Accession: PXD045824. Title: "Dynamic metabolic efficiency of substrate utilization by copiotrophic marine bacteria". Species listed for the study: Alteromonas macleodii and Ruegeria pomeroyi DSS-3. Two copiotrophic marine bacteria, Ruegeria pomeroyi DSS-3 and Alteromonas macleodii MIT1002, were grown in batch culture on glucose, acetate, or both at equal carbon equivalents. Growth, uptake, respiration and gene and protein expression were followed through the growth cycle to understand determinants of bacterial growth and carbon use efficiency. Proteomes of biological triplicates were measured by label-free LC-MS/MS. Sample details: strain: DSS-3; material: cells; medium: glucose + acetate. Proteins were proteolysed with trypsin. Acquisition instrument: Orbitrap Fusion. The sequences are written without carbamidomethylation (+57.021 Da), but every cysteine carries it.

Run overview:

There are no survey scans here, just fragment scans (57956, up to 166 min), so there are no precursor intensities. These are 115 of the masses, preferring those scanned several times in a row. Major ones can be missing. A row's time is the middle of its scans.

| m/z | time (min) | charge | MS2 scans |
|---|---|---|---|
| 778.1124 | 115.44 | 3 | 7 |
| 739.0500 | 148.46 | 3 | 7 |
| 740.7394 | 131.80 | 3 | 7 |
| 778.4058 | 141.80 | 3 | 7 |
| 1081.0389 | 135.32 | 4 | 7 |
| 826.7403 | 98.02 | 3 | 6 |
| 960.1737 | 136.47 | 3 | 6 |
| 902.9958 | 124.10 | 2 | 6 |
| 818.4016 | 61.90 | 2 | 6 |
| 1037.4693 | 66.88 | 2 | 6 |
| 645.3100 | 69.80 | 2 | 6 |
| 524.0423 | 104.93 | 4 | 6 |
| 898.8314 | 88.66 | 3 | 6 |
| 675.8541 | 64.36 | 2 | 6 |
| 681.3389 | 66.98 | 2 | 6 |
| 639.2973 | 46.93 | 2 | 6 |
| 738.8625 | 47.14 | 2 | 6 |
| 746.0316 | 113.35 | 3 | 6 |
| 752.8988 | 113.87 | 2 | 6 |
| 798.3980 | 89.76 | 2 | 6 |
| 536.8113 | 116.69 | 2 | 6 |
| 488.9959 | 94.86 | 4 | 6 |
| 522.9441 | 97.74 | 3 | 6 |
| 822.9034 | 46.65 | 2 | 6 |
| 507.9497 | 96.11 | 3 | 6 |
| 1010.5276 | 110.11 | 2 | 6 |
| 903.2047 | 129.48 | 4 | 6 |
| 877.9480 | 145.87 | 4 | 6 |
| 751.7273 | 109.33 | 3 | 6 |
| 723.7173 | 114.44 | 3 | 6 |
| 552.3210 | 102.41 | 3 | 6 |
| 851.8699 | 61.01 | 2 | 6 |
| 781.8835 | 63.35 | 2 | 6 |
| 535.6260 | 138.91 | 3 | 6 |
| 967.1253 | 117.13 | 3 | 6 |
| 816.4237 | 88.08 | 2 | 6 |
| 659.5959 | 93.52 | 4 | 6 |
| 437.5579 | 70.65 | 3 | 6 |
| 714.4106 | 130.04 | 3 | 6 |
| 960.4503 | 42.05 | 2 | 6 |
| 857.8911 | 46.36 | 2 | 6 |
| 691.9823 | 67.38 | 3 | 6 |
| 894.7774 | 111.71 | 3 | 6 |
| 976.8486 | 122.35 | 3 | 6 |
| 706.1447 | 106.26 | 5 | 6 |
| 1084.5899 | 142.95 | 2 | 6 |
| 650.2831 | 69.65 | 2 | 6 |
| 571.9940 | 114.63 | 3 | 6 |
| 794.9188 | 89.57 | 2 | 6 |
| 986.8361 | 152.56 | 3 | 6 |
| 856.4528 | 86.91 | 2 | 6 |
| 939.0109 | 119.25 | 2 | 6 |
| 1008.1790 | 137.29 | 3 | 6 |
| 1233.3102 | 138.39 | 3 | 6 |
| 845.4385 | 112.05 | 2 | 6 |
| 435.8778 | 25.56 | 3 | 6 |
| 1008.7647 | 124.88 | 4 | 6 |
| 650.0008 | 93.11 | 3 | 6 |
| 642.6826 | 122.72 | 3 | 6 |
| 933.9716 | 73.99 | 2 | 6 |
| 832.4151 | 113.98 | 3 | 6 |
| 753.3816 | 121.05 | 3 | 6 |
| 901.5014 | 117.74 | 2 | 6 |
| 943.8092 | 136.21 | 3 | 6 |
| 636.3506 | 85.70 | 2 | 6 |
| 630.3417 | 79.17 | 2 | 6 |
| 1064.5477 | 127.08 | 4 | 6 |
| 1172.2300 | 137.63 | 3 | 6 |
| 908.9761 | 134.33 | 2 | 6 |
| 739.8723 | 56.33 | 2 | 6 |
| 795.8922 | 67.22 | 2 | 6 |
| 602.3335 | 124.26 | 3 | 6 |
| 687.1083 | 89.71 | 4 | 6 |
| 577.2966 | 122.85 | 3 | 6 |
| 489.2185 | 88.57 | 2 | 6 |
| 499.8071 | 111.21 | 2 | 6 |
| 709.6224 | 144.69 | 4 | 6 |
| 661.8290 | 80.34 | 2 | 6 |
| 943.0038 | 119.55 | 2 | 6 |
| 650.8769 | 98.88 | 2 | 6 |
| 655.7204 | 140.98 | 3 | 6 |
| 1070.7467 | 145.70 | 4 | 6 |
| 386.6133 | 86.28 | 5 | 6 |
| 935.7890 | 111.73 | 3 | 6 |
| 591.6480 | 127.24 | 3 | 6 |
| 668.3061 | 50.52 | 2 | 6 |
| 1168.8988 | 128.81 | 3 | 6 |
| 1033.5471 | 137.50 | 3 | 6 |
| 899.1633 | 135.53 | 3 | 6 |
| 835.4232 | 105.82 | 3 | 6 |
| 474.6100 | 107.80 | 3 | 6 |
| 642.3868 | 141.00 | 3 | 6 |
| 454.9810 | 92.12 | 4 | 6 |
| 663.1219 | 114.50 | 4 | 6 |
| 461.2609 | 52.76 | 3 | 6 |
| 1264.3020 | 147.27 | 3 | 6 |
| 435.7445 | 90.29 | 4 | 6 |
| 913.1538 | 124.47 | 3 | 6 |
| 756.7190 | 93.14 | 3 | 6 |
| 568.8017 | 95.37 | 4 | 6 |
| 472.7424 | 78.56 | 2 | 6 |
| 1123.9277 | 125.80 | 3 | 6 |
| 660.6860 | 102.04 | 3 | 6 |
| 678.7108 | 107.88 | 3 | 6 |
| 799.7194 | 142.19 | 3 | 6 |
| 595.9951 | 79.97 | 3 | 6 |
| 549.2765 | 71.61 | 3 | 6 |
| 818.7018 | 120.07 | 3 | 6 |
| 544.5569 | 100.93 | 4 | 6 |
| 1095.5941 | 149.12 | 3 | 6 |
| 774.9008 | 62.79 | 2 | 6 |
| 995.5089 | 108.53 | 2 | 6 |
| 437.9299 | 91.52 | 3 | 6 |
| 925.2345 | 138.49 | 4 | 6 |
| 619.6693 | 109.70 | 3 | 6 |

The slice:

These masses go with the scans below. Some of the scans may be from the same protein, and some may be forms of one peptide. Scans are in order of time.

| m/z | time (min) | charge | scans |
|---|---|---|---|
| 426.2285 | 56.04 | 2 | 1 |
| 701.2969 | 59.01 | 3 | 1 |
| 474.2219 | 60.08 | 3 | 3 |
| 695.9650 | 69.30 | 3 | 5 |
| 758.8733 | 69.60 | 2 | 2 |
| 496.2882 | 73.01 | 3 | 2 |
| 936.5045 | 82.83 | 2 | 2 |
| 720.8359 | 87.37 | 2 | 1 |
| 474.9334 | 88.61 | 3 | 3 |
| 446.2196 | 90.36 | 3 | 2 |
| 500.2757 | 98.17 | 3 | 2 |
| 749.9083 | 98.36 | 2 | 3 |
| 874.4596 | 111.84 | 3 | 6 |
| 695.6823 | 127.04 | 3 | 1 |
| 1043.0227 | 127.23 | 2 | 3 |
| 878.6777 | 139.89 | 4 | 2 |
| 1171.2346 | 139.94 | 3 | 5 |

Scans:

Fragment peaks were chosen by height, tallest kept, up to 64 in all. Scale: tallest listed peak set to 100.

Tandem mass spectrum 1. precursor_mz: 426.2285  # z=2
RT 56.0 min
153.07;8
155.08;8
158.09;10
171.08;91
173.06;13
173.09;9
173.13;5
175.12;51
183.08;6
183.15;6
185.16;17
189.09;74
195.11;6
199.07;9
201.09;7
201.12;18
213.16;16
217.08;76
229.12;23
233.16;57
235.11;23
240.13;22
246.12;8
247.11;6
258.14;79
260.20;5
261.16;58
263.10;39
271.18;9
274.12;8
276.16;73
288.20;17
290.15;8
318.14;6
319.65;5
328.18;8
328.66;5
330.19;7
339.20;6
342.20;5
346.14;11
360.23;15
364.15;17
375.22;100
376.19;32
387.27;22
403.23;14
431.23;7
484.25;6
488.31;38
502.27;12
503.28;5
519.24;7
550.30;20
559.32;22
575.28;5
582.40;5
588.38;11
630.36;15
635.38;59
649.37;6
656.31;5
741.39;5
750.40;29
Peak assignments: 276.16 y2 +EK, 375.22 y3 +V, 488.31 y4 +I, 635.38 y5 +F, 750.40 y6 +D, 217.08 b2 +TD, 364.15 b3 +F, 258.14 y2-H2O, 199.07 b2-H2O, 346.14 b3-H2O, 189.09 a2, 185.16 internal IV-CO, 201.12 internal VE-CO, 213.16 internal IV, 229.12 internal VE, 233.16 internal FI-CO, 235.11 internal DF-CO, 261.16 internal FI, 263.10 internal DF, 342.20 internal IVE, 360.23 internal FIV, 376.19 internal DFI
Best candidate: TDFIVEK (prob. 0.99)

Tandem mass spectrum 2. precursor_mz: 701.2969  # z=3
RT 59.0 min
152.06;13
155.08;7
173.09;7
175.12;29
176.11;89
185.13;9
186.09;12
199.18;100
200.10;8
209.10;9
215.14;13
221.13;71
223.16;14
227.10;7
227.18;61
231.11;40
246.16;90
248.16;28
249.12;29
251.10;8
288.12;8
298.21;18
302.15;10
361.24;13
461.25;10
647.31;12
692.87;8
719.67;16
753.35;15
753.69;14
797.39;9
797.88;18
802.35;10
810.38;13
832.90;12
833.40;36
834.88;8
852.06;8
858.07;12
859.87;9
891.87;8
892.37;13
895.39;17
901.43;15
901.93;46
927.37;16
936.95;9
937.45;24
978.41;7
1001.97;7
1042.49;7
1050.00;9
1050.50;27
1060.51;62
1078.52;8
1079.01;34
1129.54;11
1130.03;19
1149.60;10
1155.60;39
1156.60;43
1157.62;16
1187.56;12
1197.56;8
Peak assignments: 248.16 y2 +TK, 361.24 y3 +L, 1060.51 y10, 1197.56 y11 +H, 891.87 y15 2+, 249.12 b2 +FT, 859.87 y15-CH4SO 2+, 231.11 b2-H2O, 302.15 b3-H2O, 221.13 a2, 288.12 internal TAD, 892.37 y15 2+ iso1
Best candidate: FTADYCM[+15.9949]HPEGGCAQLTK (prob. 0.90)
Probable co-eluting peptide: LLAAGNTGPEAHAYSRPSQVEGEATNR, 4+, precursor 699.84. Ions: 175.12 y1, 227.18 b2, 298.21 b3, 461.25 y4, 647.31 y6, 1187.56 y11

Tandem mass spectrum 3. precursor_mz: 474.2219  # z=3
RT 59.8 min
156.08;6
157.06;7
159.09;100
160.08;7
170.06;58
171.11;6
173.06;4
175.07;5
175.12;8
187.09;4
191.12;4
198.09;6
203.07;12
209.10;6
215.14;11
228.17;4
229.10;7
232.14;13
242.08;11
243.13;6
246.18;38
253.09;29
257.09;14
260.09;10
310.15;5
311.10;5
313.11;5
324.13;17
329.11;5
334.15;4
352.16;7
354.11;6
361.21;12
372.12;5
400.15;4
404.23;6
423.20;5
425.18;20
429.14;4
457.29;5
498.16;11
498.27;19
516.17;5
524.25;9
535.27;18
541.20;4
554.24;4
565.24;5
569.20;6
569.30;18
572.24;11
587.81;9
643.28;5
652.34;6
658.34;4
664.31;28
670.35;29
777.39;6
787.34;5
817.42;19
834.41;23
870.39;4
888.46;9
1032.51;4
Peak assignments: 246.18 y2 +VK, 361.21 y3 +D, 498.27 y4 +H, 569.30 y5 +A, 670.35 y6 +T, 817.42 y7 +F, 888.46 y8 +A, 1032.51 y10 +GS, 228.17 y2-H2O, 652.34 y6-H2O, 242.08 internal SDG-H2O, 260.09 internal SDG, 310.15 internal TAH, 324.13 internal AHD, 352.16 internal HDV, 423.20 internal AHDV, 425.18 internal TAHD, 159.09 imm W
Best candidate: WSDGSAFTAHDVK (prob. 0.99)
Probable co-eluting peptide: LGIEMTQR, 2+, precursor 474.25. Ions: 171.11 b2, 175.12 y1, 404.23 y3, 535.27 y4, 664.31 y5, 777.39 y6, 834.41 y7

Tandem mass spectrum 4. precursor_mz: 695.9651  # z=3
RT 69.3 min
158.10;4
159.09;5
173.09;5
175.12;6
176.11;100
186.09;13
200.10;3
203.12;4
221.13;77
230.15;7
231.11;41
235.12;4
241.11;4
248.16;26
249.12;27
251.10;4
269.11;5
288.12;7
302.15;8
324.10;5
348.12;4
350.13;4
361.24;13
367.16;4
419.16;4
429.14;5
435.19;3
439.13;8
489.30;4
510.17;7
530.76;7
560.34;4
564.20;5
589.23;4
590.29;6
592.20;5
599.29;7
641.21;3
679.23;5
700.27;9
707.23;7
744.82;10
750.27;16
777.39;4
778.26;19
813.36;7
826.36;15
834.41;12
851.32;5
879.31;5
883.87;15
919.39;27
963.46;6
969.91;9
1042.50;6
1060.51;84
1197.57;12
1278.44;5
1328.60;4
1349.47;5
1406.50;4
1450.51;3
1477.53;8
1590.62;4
Relative to scan 2, this peptide measures about 16.00 Da lighter. Shared peaks include scan 2's b2, y2, y3, y10 and y11. Shifted by that mass, divided by the ion's charge: that scan's y15 2+ to 883.87.
Peak assignments: 248.16 y2 +TK, 361.24 y3 +L, 489.30 y4 +Q, 560.34 y5 +A, 777.39 y7 +GC, 834.41 y8 +G, 963.46 y9 +E, 1060.51 y10 +P, 530.76 y10 2+, 1197.57 y11 +H, 599.29 y11 2+, 1328.60 y12 +M, 744.82 y13 2+ +C, 826.36 y14 2+ +Y, 883.87 y15 2+ +D, 919.39 y16 2+ +A, 969.91 y17 2+ +T, 249.12 b2 +FT, 435.19 b4 +AD, 230.15 y2-H2O, 1042.50 y10-H2O, 590.29 y11-H2O 2+, 231.11 b2-H2O, 302.15 b3-H2O, 221.13 a2, 173.09 internal TA, 200.10 internal AQ, 235.12 internal HP, 241.11 internal MH-CO, 269.11 internal MH, 288.12 internal TAD, 324.10 internal YC, 350.13 internal ADY, 429.14 internal CMH, 439.13 internal DYC, 510.17 internal ADYC, 592.20 internal YCMH
Best candidate: FTADYCMHPEGGCAQLTK (prob. 0.99)

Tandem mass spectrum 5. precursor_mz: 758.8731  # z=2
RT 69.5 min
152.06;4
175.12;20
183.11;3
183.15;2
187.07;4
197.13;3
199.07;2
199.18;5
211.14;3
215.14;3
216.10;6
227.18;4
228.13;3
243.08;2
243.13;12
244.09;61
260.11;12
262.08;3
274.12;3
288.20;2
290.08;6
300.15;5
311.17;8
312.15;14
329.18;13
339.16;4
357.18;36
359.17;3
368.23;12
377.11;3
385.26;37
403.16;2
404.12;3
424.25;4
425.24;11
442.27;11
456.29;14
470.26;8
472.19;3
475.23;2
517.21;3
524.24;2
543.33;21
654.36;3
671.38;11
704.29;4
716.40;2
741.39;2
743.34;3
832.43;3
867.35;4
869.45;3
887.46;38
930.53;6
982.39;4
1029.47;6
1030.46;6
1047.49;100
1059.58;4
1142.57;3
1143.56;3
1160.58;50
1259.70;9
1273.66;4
Peak assignments: 175.12 y1 +R, 288.20 y2 +L, 385.26 y3 +P, 456.29 y4 +A, 543.33 y5 +S, 671.38 y6 +Q, 887.46 y8 +ES, 1047.49 y9 +C, 524.24 y9 2+, 1160.58 y10 +L, 1273.66 y11 +L, 244.09 b3 +GGE, 357.18 b4 +L, 470.26 b5 +L, 368.23 y3-NH3, 654.36 y6-NH3, 741.39 y7-NH3, 869.45 y8-H2O, 1029.47 y9-H2O, 1030.46 y9-NH3, 1143.56 y10-NH3, 339.16 b4-H2O, 216.10 a3, 329.18 a4, 442.27 a5, 183.15 internal PL-CO, 187.07 internal GE, 199.18 internal LL-CO, 211.14 internal PL, 215.14 internal EL-CO, 227.18 internal LL, 243.13 internal EL, 262.08 internal CE-CO, 274.12 internal LC, 290.08 internal CE, 300.15 internal GEL, 377.11 internal CES, 403.16 internal LCE
Best candidate: GGELLCESQSAPLR (prob. 0.99)

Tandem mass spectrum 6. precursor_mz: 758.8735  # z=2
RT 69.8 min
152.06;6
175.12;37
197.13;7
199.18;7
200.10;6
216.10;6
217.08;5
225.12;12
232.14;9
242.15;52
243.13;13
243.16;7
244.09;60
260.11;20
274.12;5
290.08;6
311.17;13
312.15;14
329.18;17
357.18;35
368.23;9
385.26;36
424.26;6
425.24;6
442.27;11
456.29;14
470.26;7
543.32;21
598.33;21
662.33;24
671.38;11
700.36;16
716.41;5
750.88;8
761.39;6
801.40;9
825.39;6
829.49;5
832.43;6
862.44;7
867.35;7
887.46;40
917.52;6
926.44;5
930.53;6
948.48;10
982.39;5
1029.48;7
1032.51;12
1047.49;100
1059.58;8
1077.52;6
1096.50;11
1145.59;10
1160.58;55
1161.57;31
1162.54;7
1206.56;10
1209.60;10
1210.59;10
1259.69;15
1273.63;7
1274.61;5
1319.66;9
Same precursor as scan 5 and at about the same time. Shared peaks include scan 5's b5, y1, y3, y4, y5, y6, y8 and y9.
Peak assignments: 175.12 y1 +R, 385.26 y3 +PL, 456.29 y4 +A, 543.32 y5 +S, 671.38 y6 +Q, 887.46 y8 +ES, 1047.49 y9 +C, 244.09 b3 +GGE, 357.18 b4 +L, 470.26 b5 +L, 368.23 y3-NH3, 1029.48 y9-H2O, 216.10 a3, 329.18 a4, 442.27 a5, 217.08 internal ES, 225.12 internal EL-H2O, 243.13 internal EL, 274.12 internal LC, 290.08 internal CE
Best candidate: GGELLCESQSAPLR (prob. 0.99)

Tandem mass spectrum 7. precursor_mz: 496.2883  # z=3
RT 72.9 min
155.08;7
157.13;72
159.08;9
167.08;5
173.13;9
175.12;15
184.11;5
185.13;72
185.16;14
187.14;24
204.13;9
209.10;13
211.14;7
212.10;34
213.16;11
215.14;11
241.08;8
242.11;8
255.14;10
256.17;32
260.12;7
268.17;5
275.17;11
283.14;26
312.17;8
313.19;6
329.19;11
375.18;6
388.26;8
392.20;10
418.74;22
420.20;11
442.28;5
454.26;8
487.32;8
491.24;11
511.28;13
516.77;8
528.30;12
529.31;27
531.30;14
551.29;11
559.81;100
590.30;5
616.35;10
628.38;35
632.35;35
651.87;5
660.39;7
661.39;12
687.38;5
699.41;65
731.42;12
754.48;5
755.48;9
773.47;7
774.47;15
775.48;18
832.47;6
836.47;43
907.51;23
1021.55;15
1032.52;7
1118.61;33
Peak assignments: 175.12 y1 +R, 329.19 y3 +GP, 442.28 y4 +L, 529.31 y5 +S, 628.38 y6 +V, 699.41 y7 +A, 836.47 y8 +H, 418.74 y8 2+, 907.51 y9 +A, 454.26 y9 2+, 1021.55 y10 +N, 511.28 y10 2+, 1118.61 y11 +P, 559.81 y11 2+, 616.35 y12 2+ +L, 651.87 y13 2+ +A, 687.38 y14 2+ +A, 185.13 b2 +LA, 256.17 b3 +A, 255.14 y2-NH3, 312.17 y3-NH3, 551.29 y11-NH3 2+, 157.13 a2, 155.08 internal GP, 184.11 internal PN-CO, 209.10 internal AH, 211.14 internal LP, 212.10 internal PN, 268.17 internal LGP, 283.14 internal PNA, 420.20 internal PNAH, 491.24 internal PNAHA, 590.30 internal PNAHAV
Best candidate: LAALPNAHAVSLGPR (prob. 0.99)

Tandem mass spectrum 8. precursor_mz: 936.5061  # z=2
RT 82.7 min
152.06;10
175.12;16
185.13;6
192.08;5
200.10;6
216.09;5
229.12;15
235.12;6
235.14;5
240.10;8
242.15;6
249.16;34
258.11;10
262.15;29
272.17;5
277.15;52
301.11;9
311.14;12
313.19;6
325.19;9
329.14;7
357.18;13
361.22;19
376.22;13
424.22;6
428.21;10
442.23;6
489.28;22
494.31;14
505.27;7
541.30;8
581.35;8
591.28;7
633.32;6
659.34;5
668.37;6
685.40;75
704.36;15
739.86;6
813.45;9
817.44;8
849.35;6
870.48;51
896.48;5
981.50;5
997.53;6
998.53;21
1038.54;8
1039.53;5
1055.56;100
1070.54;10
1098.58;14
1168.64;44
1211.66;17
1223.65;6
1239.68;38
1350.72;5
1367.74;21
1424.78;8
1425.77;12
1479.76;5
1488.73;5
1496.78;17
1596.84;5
Peak assignments: 175.12 y1 +R, 262.15 y2 +S, 361.22 y3 +V, 489.28 y4 +Q, 685.40 y6 +PV, 813.45 y7 +Q, 870.48 y8 +G, 998.53 y9 +Q, 1055.56 y10 +G, 1168.64 y11 +L, 1239.68 y12 +A, 1367.74 y13 +Q, 1496.78 y14 +E, 277.15 b2 +LY, 376.22 b3 +V, 505.27 b4 +E, 633.32 b5 +Q, 704.36 b6 +A, 817.44 b7 +L, 668.37 y6-NH3, 981.50 y9-NH3, 1038.54 y10-NH3, 1350.72 y13-NH3, 1479.76 y14-NH3, 249.16 a2, 185.13 internal AL, 200.10 internal QA, 229.12 internal VE, 240.10 internal EQ-H2O, 242.15 internal ALG, 258.11 internal EQ, 311.14 internal EQA-H2O, 313.19 internal QAL, 325.19 internal QPV, 329.14 internal EQA, 357.18 internal VEQ, 428.21 internal VEQA, 442.23 internal EQAL
Best candidate: LYVEQALGQGQPVQVSR (prob. 0.99)

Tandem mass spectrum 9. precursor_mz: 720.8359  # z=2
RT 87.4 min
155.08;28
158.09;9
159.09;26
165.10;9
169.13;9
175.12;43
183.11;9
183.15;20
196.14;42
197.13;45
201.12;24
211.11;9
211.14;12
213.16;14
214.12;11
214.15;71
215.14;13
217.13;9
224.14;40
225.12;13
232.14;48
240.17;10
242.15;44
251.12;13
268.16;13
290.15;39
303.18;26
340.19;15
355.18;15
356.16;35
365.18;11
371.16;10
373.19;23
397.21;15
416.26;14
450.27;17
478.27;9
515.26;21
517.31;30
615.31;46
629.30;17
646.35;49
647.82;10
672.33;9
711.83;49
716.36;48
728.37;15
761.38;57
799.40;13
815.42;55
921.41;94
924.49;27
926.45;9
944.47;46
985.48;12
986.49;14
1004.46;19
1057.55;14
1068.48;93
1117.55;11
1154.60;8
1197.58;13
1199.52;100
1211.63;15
Peak assignments: 175.12 y1 +R, 232.14 y2 +G, 303.18 y3 +A, 416.26 y4 +L, 517.31 y5 +T, 646.35 y6 +E, 761.38 y7 +D, 921.41 y8 +C, 1068.48 y9 +F, 1199.52 y10 +M, 242.15 b2 +QL, 373.19 b3 +M, 158.09 y1-NH3, 224.14 b2-H2O, 225.12 b2-NH3, 355.18 b3-H2O, 356.16 b3-NH3, 214.15 a2, 711.83 prec-H2O 2+, 197.13 internal TL-H2O, 215.14 internal TL
Best candidate: QLMFCDETLAGR (prob. 0.99)
Probable co-eluting peptide: EVGPLEVTPLDDR, 2+, precursor 720.37. Ions: 290.15 y2, 615.31 y5, 716.36 y6, 815.42 y7, 944.47 y8, 1057.55 y9, 1154.60 y10, 1211.63 y11

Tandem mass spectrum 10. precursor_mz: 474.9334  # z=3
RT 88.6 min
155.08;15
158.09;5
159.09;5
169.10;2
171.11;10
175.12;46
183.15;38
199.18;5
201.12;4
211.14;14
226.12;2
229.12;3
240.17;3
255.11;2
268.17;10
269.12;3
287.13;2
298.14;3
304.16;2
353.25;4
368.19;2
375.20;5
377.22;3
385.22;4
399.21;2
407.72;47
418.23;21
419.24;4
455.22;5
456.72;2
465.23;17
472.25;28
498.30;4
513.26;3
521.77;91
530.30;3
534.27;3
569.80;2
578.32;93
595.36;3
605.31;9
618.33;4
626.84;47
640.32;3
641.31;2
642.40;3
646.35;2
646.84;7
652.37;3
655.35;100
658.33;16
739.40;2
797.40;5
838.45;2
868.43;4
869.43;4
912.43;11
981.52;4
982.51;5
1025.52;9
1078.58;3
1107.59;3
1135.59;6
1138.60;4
Peak assignments: 175.12 y1 +R, 304.16 y2 +E, 375.20 y3 +A, 472.25 y4 +P, 658.33 y5 +W, 407.72 y6 2+ +R, 465.23 y7 2+ +D, 521.77 y8 2+ +L, 578.32 y9 2+ +L, 626.84 y10 2+ +P, 418.23 y10 3+, 655.35 y11 2+ +G, 171.11 b2 +LG, 268.17 b3 +P, 158.09 y1-NH3, 287.13 y2-NH3, 455.22 y4-NH3, 640.32 y5-H2O, 641.31 y5-NH3, 797.40 y6-NH3, 399.21 y6-NH3 2+, 912.43 y7-NH3, 456.72 y7-NH3 2+, 1025.52 y8-NH3, 513.26 y8-NH3 2+, 1138.60 y9-NH3, 569.80 y9-NH3 2+, 618.33 y10-NH3 2+, 646.35 y11-H2O 2+, 646.84 y11-NH3 2+, 240.17 a3, 155.08 internal GP, 169.10 internal PA, 183.15 internal PL-CO, 201.12 internal LD-CO, 211.14 internal PL, 229.12 internal LD, 298.14 internal PAE, 385.22 internal LDR, 498.30 internal LLDR, 595.36 internal PLLDR, 159.09 imm W
Best candidate: LGPLLDRWPAER (prob. 0.99)

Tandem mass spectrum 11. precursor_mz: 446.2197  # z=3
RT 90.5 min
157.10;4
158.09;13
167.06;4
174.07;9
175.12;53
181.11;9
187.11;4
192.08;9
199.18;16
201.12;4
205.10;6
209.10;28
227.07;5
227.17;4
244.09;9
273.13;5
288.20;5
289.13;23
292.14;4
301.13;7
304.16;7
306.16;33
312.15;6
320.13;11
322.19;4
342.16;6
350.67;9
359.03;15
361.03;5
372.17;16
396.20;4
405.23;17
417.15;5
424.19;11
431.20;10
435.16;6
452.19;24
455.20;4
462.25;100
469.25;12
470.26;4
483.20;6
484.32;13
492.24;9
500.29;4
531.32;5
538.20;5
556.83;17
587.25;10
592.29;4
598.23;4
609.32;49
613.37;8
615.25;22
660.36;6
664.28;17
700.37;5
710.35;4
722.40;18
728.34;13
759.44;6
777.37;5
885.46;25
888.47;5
Peak assignments: 175.12 y1 +R, 306.16 y2 +M, 405.23 y3 +V, 462.25 y4 +G, 609.32 y5 +F, 722.40 y6 +L, 885.46 y7 +Y, 244.09 b2 +DQ, 452.19 b4 +AH, 615.25 b5 +Y, 728.34 b6 +L, 158.09 y1-NH3, 289.13 y2-NH3, 592.29 y5-NH3, 227.07 b2-NH3, 435.16 b4-NH3, 598.23 b5-NH3, 424.19 a4, 587.25 a5, 157.10 internal GV, 181.11 internal AH-CO, 205.10 internal FG, 209.10 internal AH, 273.13 internal HY-CO, 301.13 internal HY, 304.16 internal FGV, 372.17 internal AHY
Best candidate: DQAHYLFGVMR (prob. 0.99)

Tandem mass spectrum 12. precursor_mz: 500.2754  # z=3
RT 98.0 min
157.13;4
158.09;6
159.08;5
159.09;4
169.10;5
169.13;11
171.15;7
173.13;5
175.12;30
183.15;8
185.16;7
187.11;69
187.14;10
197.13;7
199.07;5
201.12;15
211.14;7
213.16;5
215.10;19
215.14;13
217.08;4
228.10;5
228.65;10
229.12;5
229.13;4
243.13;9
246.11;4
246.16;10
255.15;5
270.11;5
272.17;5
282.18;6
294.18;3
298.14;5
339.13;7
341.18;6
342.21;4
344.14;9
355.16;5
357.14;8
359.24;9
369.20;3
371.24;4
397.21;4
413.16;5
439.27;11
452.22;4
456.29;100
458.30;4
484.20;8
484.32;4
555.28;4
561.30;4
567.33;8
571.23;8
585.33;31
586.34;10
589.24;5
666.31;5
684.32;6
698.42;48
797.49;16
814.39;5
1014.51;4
Peak assignments: 175.12 y1 +R, 246.16 y2 +A, 359.24 y3 +L, 456.29 y4 +P, 228.65 y4 2+, 585.33 y5 +E, 698.42 y6 +I, 797.49 y7 +V, 215.10 b2 +DV, 344.14 b3 +E, 589.24 b6 +SAS, 158.09 y1-NH3, 229.13 y2-NH3, 342.21 y3-NH3, 439.27 y4-NH3, 567.33 y5-H2O, 413.16 b4-H2O, 484.20 b5-H2O, 571.23 b6-H2O, 684.32 b7-H2O, 187.11 a2, 159.08 internal SA, 173.13 internal SL-CO, 183.15 internal PL-CO, 185.16 internal LV-CO, 199.07 internal ES-H2O, 201.12 internal SL, 211.14 internal PL, 213.16 internal LV, 215.14 internal IE-CO, 217.08 internal ES, 228.10 internal SAS-H2O, 229.12 internal VE, 243.13 internal IE, 246.11 internal SAS, 282.18 internal PLA
Best candidate: DVESASLVIEPLAR (prob. 0.99)

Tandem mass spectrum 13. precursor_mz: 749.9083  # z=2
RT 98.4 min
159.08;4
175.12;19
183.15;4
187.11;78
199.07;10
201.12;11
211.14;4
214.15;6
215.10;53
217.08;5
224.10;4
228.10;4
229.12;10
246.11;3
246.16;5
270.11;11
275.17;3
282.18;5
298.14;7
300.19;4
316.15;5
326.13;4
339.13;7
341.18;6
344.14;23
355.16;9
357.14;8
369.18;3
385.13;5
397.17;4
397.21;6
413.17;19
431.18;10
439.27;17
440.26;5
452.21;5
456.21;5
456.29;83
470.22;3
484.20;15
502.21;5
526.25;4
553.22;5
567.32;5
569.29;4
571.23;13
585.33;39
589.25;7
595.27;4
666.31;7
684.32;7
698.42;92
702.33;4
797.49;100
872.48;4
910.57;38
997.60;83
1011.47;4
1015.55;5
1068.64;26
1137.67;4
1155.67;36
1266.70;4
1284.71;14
Same neutral mass as scan 12, in a different charge state and at about the same time. Recurring here: that scan's b3, b6, y1, y2, y4, y5, y6 and y7.
Peak assignments: 175.12 y1 +R, 246.16 y2 +A, 456.29 y4 +PL, 585.33 y5 +E, 698.42 y6 +I, 797.49 y7 +V, 910.57 y8 +L, 997.60 y9 +S, 1068.64 y10 +A, 1155.67 y11 +S, 1284.71 y12 +E, 215.10 b2 +DV, 344.14 b3 +E, 431.18 b4 +S, 502.21 b5 +A, 589.25 b6 +S, 702.33 b7 +L, 439.27 y4-NH3, 567.32 y5-H2O, 1137.67 y11-H2O, 1266.70 y12-H2O, 326.13 b3-H2O, 413.17 b4-H2O, 484.20 b5-H2O, 571.23 b6-H2O, 684.32 b7-H2O, 187.11 a2, 316.15 a3, 159.08 internal SA, 183.15 internal PL-CO, 199.07 internal ES-H2O, 201.12 internal SL, 211.14 internal PL, 217.08 internal ES, 228.10 internal SAS-H2O, 229.12 internal VE, 246.11 internal SAS, 282.18 internal PLA, 300.19 internal SLV
Best candidate: DVESASLVIEPLAR (prob. 0.99)

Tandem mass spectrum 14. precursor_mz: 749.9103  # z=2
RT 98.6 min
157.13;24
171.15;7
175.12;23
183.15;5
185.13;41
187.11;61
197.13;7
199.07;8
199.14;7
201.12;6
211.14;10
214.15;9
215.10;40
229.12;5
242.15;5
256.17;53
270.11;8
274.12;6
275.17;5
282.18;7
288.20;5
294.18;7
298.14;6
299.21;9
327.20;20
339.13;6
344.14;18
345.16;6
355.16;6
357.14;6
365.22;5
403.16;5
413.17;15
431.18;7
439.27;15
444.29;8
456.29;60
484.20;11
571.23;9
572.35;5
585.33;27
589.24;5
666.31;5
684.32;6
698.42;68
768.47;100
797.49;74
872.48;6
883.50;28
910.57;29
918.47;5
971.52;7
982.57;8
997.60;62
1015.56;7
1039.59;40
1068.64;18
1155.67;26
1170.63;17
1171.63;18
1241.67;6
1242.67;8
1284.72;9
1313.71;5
Same neutral mass as scan 12, at another charge. Shared peaks include that scan's b2, b3, b6, y1, y4, y5, y6 and y7.
Peak assignments: 175.12 y1 +R, 456.29 y4 +PLA, 585.33 y5 +E, 698.42 y6 +I, 797.49 y7 +V, 910.57 y8 +L, 997.60 y9 +S, 1068.64 y10 +A, 1155.67 y11 +S, 1284.72 y12 +E, 215.10 b2 +DV, 344.14 b3 +E, 431.18 b4 +S, 589.24 b6 +AS, 439.27 y4-NH3, 413.17 b4-H2O, 484.20 b5-H2O, 571.23 b6-H2O, 684.32 b7-H2O, 187.11 a2, 183.15 internal PL-CO, 201.12 internal SL, 211.14 internal PL, 229.12 internal VE, 282.18 internal PLA
Best candidate: DVESASLVIEPLAR (prob. 0.99)
Probable co-eluting peptide: ALAAMGVDPVQGVLR, 2+, precursor 748.92. Ions: 185.13 b2, 256.17 b3, 288.20 y2, 327.20 b4, 444.29 y4, 572.35 y5, 768.47 y7, 883.50 y8, 982.57 y9, 1039.59 y10, 1170.63 y11, 1241.67 y12

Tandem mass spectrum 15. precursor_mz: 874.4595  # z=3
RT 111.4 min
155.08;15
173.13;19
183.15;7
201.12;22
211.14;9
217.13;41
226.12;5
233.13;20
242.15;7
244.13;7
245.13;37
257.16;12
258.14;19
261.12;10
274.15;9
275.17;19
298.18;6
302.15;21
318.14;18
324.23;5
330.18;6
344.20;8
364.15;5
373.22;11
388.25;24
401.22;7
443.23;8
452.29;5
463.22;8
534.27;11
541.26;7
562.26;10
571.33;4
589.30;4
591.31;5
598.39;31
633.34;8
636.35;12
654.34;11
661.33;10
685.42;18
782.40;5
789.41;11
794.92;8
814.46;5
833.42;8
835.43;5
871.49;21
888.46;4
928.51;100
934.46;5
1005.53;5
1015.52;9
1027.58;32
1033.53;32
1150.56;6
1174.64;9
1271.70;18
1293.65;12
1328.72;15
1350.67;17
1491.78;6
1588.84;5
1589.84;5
Peak assignments: 275.17 y2 +QK, 388.25 y3 +I, 598.39 y5 +PI, 685.42 y6 +S, 814.46 y7 +E, 871.49 y8 +G, 928.51 y9 +G, 1027.58 y10 +V, 1174.64 y11 +F, 1271.70 y12 +P, 636.35 y12 2+, 1328.72 y13 +G, 1491.78 y14 +Y, 1588.84 y15 +P, 794.92 y15 2+, 201.12 b2 +VT, 463.22 b4 +FD, 591.31 b5 +K, 789.41 b7 +PT, 1033.53 b9 +PF, 1293.65 b11 +PY, 1350.67 b12 +G, 257.16 y2-H2O, 258.14 y2-NH3, 330.18 b3-H2O, 1015.52 b9-H2O, 173.13 a2, 155.08 internal GP, 183.15 internal PI-CO, 211.14 internal PI, 217.13 internal PF-CO, 233.13 internal PY-CO, 242.15 internal IQ, 244.13 internal DK, 245.13 internal PF, 261.12 internal PY, 298.18 internal SPI, 302.15 internal GPF, 318.14 internal PYG, 324.23 internal PII, 344.20 internal PFV, 364.15 internal TFD, 401.22 internal GPFV, 443.23 internal PTPF, 452.29 internal PIIQ, 562.26 internal PFPYG, 661.33 internal PYGPFV, 1589.84 y15 iso1
Best candidate: VTFDKPTPFPYGPFVGGESPIIQK (prob. 0.99)

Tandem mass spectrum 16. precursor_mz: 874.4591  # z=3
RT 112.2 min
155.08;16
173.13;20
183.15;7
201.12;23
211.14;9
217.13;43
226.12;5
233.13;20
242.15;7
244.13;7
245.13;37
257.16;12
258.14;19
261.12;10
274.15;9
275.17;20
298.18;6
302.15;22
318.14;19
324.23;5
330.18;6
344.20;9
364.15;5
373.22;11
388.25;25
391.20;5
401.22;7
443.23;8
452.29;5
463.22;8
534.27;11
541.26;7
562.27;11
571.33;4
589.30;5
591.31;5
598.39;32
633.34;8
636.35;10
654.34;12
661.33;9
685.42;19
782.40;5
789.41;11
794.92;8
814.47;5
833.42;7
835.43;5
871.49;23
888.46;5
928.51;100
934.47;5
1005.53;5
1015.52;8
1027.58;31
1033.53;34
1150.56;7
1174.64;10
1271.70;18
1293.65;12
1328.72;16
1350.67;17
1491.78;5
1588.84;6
The same precursor as scan 15. Recurring here: that scan's y10, y11, y12, y12 2+, y13, y14, y15 and y15 2+.
Peak assignments: 275.17 y2 +QK, 388.25 y3 +I, 598.39 y5 +PI, 685.42 y6 +S, 814.47 y7 +E, 871.49 y8 +G, 928.51 y9 +G, 1027.58 y10 +V, 1174.64 y11 +F, 1271.70 y12 +P, 636.35 y12 2+, 1328.72 y13 +G, 1491.78 y14 +Y, 1588.84 y15 +P, 794.92 y15 2+, 201.12 b2 +VT, 463.22 b4 +FD, 591.31 b5 +K, 789.41 b7 +PT, 1033.53 b9 +PF, 1293.65 b11 +PY, 1350.67 b12 +G, 257.16 y2-H2O, 258.14 y2-NH3, 330.18 b3-H2O, 1015.52 b9-H2O, 173.13 a2, 155.08 internal GP, 183.15 internal PI-CO, 211.14 internal PI, 217.13 internal PF-CO, 233.13 internal PY-CO, 242.15 internal IQ, 244.13 internal DK, 245.13 internal PF, 261.12 internal PY, 298.18 internal SPI, 302.15 internal GPF, 318.14 internal PYG, 324.23 internal PII, 344.20 internal PFV, 364.15 internal TFD, 391.20 internal FDK, 401.22 internal GPFV, 443.23 internal PTPF, 452.29 internal PIIQ, 562.27 internal PFPYG, 661.33 internal PYGPFV
Best candidate: VTFDKPTPFPYGPFVGGESPIIQK (prob. 0.99)

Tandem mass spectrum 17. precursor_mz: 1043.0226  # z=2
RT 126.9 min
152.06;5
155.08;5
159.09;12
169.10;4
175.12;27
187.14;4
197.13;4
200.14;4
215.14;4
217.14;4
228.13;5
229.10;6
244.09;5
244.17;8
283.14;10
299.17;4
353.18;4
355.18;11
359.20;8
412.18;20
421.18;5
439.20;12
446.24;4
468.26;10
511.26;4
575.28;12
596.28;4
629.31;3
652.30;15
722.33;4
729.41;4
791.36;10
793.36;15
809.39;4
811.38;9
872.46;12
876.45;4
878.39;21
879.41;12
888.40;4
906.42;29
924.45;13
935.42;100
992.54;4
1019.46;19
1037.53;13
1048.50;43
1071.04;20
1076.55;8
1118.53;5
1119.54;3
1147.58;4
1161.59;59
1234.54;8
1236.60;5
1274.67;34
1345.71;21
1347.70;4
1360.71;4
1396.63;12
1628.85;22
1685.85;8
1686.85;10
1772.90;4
Peak assignments: 175.12 y1 +R, 652.30 y6, 878.39 y8 +PE, 935.42 y9 +G, 1048.50 y10 +I, 1161.59 y11 +L, 1274.67 y12 +I, 1345.71 y13 +A, 1628.85 y15 +PW, 1685.85 y16 +G, 1772.90 y17 +S, 811.38 b9, 924.45 b10 +I, 1037.53 b11 +L, 439.20 b6-H2O, 722.33 b8-H2O, 793.36 b9-H2O, 155.08 internal GP, 244.09 internal EGG, 355.18 internal PWA, 468.26 internal PWAI, 596.28 internal PSGPWA, 159.09 imm W, 1686.85 y16 iso1
Best candidate: TGGPSGPWAILIGPEGGFSER (prob. 0.99)

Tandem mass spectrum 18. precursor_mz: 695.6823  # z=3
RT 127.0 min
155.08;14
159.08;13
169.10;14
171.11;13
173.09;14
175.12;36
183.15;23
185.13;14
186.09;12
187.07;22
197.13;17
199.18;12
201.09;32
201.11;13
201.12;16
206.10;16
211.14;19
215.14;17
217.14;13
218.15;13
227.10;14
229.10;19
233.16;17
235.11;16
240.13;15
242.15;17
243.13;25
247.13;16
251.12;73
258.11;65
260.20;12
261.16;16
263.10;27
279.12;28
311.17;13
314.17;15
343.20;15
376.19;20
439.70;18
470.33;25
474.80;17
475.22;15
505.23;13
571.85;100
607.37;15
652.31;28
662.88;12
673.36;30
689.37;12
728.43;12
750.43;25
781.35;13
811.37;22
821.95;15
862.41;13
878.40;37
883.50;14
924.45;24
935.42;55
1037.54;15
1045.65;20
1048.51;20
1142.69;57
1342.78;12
Same neutral mass as scan 17, at another charge and at about the same time. Shared peaks include scan 17's b9, b10, b11, y1, y6, y8, y9 and y10.
Peak assignments: 175.12 y1 +R, 652.31 y6, 781.35 y7 +E, 878.40 y8 +P, 439.70 y8 2+, 935.42 y9 +G, 1048.51 y10 +I, 673.36 y13 2+ +AIL, 159.08 b2 +TG, 811.37 b9, 924.45 b10 +I, 1037.54 b11 +L
Best candidate: TGGPSGPWAILIGPEGGFSER (prob. 0.99)

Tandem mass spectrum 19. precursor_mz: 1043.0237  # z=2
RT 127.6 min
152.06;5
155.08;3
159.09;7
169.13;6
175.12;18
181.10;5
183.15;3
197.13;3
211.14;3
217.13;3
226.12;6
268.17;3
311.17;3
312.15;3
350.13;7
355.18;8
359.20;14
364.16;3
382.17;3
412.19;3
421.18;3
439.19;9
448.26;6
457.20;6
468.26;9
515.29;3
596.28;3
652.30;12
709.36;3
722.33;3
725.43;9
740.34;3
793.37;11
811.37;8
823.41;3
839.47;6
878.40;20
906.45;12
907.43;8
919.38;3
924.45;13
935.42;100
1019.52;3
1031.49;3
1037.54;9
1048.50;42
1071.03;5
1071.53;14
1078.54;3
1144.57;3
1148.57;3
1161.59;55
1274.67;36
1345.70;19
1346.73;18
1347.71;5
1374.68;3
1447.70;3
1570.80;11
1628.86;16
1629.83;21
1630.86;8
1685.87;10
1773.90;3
Same precursor as scan 17. The peaks in common include that scan's y6, y8, y9, y10, y11, y12, y13 and y16.
Peak assignments: 175.12 y1 +R, 652.30 y6, 878.40 y8 +PE, 935.42 y9 +G, 1048.50 y10 +I, 1161.59 y11 +L, 1274.67 y12 +I, 1345.70 y13 +A, 1685.87 y16 +GPW, 457.20 b6, 740.34 b8 +PW, 811.37 b9 +A, 924.45 b10 +I, 1037.54 b11 +L, 1031.49 y10-NH3, 1144.57 y11-NH3, 382.17 b5-H2O, 439.19 b6-H2O, 722.33 b8-H2O, 793.37 b9-H2O, 906.45 b10-H2O, 1019.52 b11-H2O, 155.08 internal GP, 268.17 internal IGP, 355.18 internal PWA, 412.19 internal GPWA, 468.26 internal PWAI, 596.28 internal PSGPWA, 159.09 imm W
Best candidate: TGGPSGPWAILIGPEGGFSER (prob. 0.99)

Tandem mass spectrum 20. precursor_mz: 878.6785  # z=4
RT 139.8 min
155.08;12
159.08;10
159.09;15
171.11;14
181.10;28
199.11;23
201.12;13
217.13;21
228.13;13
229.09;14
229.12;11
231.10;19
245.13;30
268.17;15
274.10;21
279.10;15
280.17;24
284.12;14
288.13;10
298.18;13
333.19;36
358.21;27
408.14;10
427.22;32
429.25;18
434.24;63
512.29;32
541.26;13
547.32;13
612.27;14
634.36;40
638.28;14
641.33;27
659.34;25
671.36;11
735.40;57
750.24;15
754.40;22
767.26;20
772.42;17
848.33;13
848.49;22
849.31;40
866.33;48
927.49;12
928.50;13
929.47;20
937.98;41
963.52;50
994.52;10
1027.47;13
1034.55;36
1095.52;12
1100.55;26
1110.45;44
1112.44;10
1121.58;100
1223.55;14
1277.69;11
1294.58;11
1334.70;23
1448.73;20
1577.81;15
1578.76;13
Peak assignments: 333.19 y2 +WK, 434.24 y3 +T, 547.32 y4 +I, 634.36 y5 +S, 735.40 y6 +T, 848.49 y7 +L, 963.52 y8 +D, 1034.55 y9 +A, 1121.58 y10 +S, 1277.69 y12 +GV, 1334.70 y13 +G, 1448.73 y14 +N, 937.98 y18 2+, 994.52 y19 2+ +I, 279.10 b2 +YD, 408.14 b3 +E, 767.26 b7, 866.33 b8 +V, 1110.45 b10 +PF, 1223.55 b11 +L, 1294.58 b12 +A, 659.34 y13-NH3 2+, 929.47 y18-NH3 2+, 1100.55 y21-H2O 2+, 750.24 b7-NH3, 848.33 b8-H2O, 849.31 b8-NH3, 159.08 internal SA, 171.11 internal PT-CO, 181.10 internal PT-H2O, 199.11 internal PT, 201.12 internal TV, 217.13 internal PF-CO, 229.09 internal NGG, 229.12 internal VE, 231.10 internal TE, 245.13 internal PF, 274.10 internal SAD, 280.17 internal PTV-H2O, 288.13 internal TW, 298.18 internal PTV, 358.21 internal PFL, 427.22 internal PTVE, 429.25 internal PFLA, 541.26 internal PTVEN, 159.09 imm W
Best candidate: YDENGGMVPFLATEIPTVENGGVSADLTSITWK (prob. 0.99)

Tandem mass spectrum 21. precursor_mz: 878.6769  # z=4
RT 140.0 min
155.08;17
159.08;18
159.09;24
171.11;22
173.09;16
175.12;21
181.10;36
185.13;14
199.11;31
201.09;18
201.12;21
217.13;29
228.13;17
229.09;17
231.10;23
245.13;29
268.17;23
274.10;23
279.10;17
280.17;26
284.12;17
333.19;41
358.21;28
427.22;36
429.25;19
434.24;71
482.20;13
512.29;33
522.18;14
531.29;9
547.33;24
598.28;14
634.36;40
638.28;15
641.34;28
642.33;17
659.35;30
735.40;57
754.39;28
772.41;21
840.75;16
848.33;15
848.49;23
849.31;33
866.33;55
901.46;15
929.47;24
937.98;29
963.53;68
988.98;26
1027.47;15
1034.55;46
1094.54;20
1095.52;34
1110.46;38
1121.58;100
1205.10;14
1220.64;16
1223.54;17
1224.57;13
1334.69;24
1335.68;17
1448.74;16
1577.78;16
Same precursor as scan 20 and at about the same time. Shared peaks include scan 20's y6, y7, y8, y9, y10, y13, y14 and y18 2+.
Peak assignments: 333.19 y2 +WK, 434.24 y3 +T, 547.33 y4 +I, 634.36 y5 +S, 735.40 y6 +T, 848.49 y7 +L, 963.53 y8 +D, 1034.55 y9 +A, 1121.58 y10 +S, 1220.64 y11 +V, 1334.69 y13 +GG, 1448.74 y14 +N, 1577.78 y15 +E, 937.98 y18 2+ +PTV, 279.10 b2 +YD, 522.18 b4 +EN, 866.33 b8, 1110.46 b10 +PF, 1223.54 b11 +L, 659.35 y13-NH3 2+, 929.47 y18-NH3 2+, 848.33 b8-H2O, 849.31 b8-NH3, 155.08 internal AT-H2O, 159.08 internal SA, 171.11 internal PT-CO, 173.09 internal AT, 181.10 internal PT-H2O, 185.13 internal LA, 199.11 internal PT, 201.12 internal TV, 217.13 internal PF-CO, 229.09 internal NGG, 231.10 internal TE, 245.13 internal PF, 274.10 internal SAD, 358.21 internal PFL, 427.22 internal PTVE, 429.25 internal PFLA, 598.28 internal PTVENG, 159.09 imm W
Best candidate: YDENGGMVPFLATEIPTVENGGVSADLTSITWK (prob. 0.99)

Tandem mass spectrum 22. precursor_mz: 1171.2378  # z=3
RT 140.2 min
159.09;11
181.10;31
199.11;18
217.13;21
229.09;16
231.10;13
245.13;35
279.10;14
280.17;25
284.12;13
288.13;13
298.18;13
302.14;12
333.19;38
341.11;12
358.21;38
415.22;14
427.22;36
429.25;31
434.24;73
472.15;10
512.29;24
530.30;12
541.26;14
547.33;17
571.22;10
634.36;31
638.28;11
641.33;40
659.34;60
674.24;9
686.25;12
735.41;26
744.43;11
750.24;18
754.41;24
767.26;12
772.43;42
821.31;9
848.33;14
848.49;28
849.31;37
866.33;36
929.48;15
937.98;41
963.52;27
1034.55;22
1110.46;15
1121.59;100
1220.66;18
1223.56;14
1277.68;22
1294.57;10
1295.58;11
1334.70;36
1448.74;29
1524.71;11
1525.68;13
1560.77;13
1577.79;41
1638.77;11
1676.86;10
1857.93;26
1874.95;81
The same neutral mass as scan 20, in a different charge state and at about the same time. The peaks in common include that scan's y7, y8, y9, y10, y12, y13, y14 and y18 2+.
Peak assignments: 333.19 y2 +WK, 434.24 y3 +T, 547.33 y4 +I, 634.36 y5 +S, 735.41 y6 +T, 848.49 y7 +L, 963.52 y8 +D, 1034.55 y9 +A, 1121.59 y10 +S, 1220.66 y11 +V, 1277.68 y12 +G, 1334.70 y13 +G, 1448.74 y14 +N, 1577.79 y15 +E, 1676.86 y16 +V, 1874.95 y18 +PT, 937.98 y18 2+, 279.10 b2 +YD, 767.26 b7, 866.33 b8 +V, 1110.46 b10 +PF, 1223.56 b11 +L, 1294.57 b12 +A, 530.30 y4-NH3, 659.34 y13-NH3 2+, 1560.77 y15-NH3, 1857.93 y18-NH3, 929.48 y18-NH3 2+, 750.24 b7-NH3, 848.33 b8-H2O, 849.31 b8-NH3, 181.10 internal PT-H2O, 199.11 internal PT, 217.13 internal PF-CO, 229.09 internal NGG, 231.10 internal TE, 245.13 internal PF, 280.17 internal PTV-H2O, 284.12 internal ATE-H2O, 288.13 internal TW, 298.18 internal PTV, 302.14 internal ATE, 358.21 internal PFL, 415.22 internal LATE, 427.22 internal PTVE, 429.25 internal PFLA, 541.26 internal PTVEN, 159.09 imm W, 1295.58 b12 iso1
Best candidate: YDENGGMVPFLATEIPTVENGGVSADLTSITWK (prob. 0.99)

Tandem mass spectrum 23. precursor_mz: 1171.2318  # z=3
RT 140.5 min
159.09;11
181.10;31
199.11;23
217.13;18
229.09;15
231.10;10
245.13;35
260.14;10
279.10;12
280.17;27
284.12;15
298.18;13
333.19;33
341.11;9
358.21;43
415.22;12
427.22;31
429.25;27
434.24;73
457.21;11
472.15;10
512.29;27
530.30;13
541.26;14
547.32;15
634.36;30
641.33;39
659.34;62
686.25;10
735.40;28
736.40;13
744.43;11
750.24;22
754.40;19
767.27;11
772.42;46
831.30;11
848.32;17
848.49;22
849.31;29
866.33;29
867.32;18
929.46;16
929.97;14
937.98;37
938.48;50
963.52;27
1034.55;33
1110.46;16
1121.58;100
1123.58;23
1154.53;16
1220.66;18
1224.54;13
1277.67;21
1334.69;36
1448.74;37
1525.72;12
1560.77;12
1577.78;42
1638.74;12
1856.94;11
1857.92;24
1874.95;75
Same neutral mass as scan 21, in a different charge state and at about the same time. Shared peaks include that scan's y8, y9, y10, y11, y13, y14, y15 and y18 2+.
Peak assignments: 333.19 y2 +WK, 434.24 y3 +T, 547.32 y4 +I, 634.36 y5 +S, 735.40 y6 +T, 848.49 y7 +L, 963.52 y8 +D, 1034.55 y9 +A, 1121.58 y10 +S, 1220.66 y11 +V, 1277.67 y12 +G, 1334.69 y13 +G, 1448.74 y14 +N, 1577.78 y15 +E, 1874.95 y18 +PTV, 937.98 y18 2+, 279.10 b2 +YD, 767.27 b7, 866.33 b8 +V, 1110.46 b10 +PF, 530.30 y4-NH3, 659.34 y13-NH3 2+, 1560.77 y15-NH3, 1856.94 y18-H2O, 1857.92 y18-NH3, 929.46 y18-NH3 2+, 750.24 b7-NH3, 848.32 b8-H2O, 849.31 b8-NH3, 181.10 internal PT-H2O, 199.11 internal PT, 217.13 internal PF-CO, 229.09 internal NGG, 231.10 internal TE, 245.13 internal PF, 280.17 internal PTV-H2O, 298.18 internal PTV, 358.21 internal PFL, 415.22 internal LATE, 427.22 internal PTVE, 429.25 internal PFLA, 541.26 internal PTVEN, 159.09 imm W, 938.48 y18 2+ iso1
Best candidate: YDENGGMVPFLATEIPTVENGGVSADLTSITWK (prob. 0.99)

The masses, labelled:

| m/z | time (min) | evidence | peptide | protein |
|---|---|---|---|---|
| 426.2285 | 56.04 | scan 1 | TDFIVEK | Ribosomal RNA small subunit methyltransferase E (Q5LMD5) |
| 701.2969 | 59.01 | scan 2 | FTADYCM[+15.9949]HPEGGCAQLTK | Peptide/opine/nickel uptake family ABC transporter, periplasmic substrate-binding protein (Q5LPN4) |
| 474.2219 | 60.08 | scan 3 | WSDGSAFTAHDVK | Peptide/opine/nickel uptake family ABC transporter, periplasmic substrate-binding protein (Q5LPN4) |
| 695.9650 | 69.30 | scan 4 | FTADYCMHPEGGCAQLTK | Peptide/opine/nickel uptake family ABC transporter, periplasmic substrate-binding protein (Q5LPN4) |
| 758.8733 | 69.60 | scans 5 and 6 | GGELLCESQSAPLR | Ribosomal RNA small subunit methyltransferase E (Q5LMD5) |
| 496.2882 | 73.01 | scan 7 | LAALPNAHAVSLGPR | Ribosomal RNA small subunit methyltransferase E (Q5LMD5) |
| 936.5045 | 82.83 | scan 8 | LYVEQALGQGQPVQVSR | Ribosomal RNA small subunit methyltransferase E (Q5LMD5) |
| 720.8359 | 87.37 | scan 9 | QLMFCDETLAGR | Ribosomal RNA small subunit methyltransferase E (Q5LMD5) |
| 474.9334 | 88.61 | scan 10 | LGPLLDRWPAER | Ribosomal RNA small subunit methyltransferase E (Q5LMD5) |
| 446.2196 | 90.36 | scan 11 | DQAHYLFGVMR | Ribosomal RNA small subunit methyltransferase E (Q5LMD5) |
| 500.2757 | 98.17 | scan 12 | DVESASLVIEPLAR | Peptide/opine/nickel uptake family ABC transporter, periplasmic substrate-binding protein (Q5LPN4) |
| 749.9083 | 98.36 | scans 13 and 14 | DVESASLVIEPLAR | Peptide/opine/nickel uptake family ABC transporter, periplasmic substrate-binding protein (Q5LPN4) |
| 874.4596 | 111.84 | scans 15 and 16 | VTFDKPTPFPYGPFVGGESPIIQK | Peptide/opine/nickel uptake family ABC transporter, periplasmic substrate-binding protein (Q5LPN4) |
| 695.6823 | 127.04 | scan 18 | TGGPSGPWAILIGPEGGFSER | Ribosomal RNA small subunit methyltransferase E (Q5LMD5) |
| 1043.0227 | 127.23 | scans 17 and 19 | TGGPSGPWAILIGPEGGFSER | Ribosomal RNA small subunit methyltransferase E (Q5LMD5) |
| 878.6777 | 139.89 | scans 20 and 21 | YDENGGMVPFLATEIPTVENGGVSADLTSITWK | Peptide/opine/nickel uptake family ABC transporter, periplasmic substrate-binding protein (Q5LPN4) |
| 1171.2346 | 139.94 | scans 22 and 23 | YDENGGMVPFLATEIPTVENGGVSADLTSITWK | Peptide/opine/nickel uptake family ABC transporter, periplasmic substrate-binding protein (Q5LPN4) |

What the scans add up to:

- Scans 1, 5, 6, 7, 8, 9, 10, 11, 17, 18 and 19: 8 peptides of Ribosomal RNA small subunit methyltransferase E (SPO3629, Q5LMD5). These scans cover residues 7-34, 62-75, 92-98, 150-173, 190-210 and 215-229 of its 251 residues.
- Scans 2, 3, 4, 12, 13, 14, 15, 16, 20, 21, 22 and 23: 5 peptides of Peptide/opine/nickel uptake family ABC transporter, periplasmic substrate-binding protein (SPO2814, Q5LPN4). These scans cover residues 58-104, 111-141 and 158-181 of its 573 residues.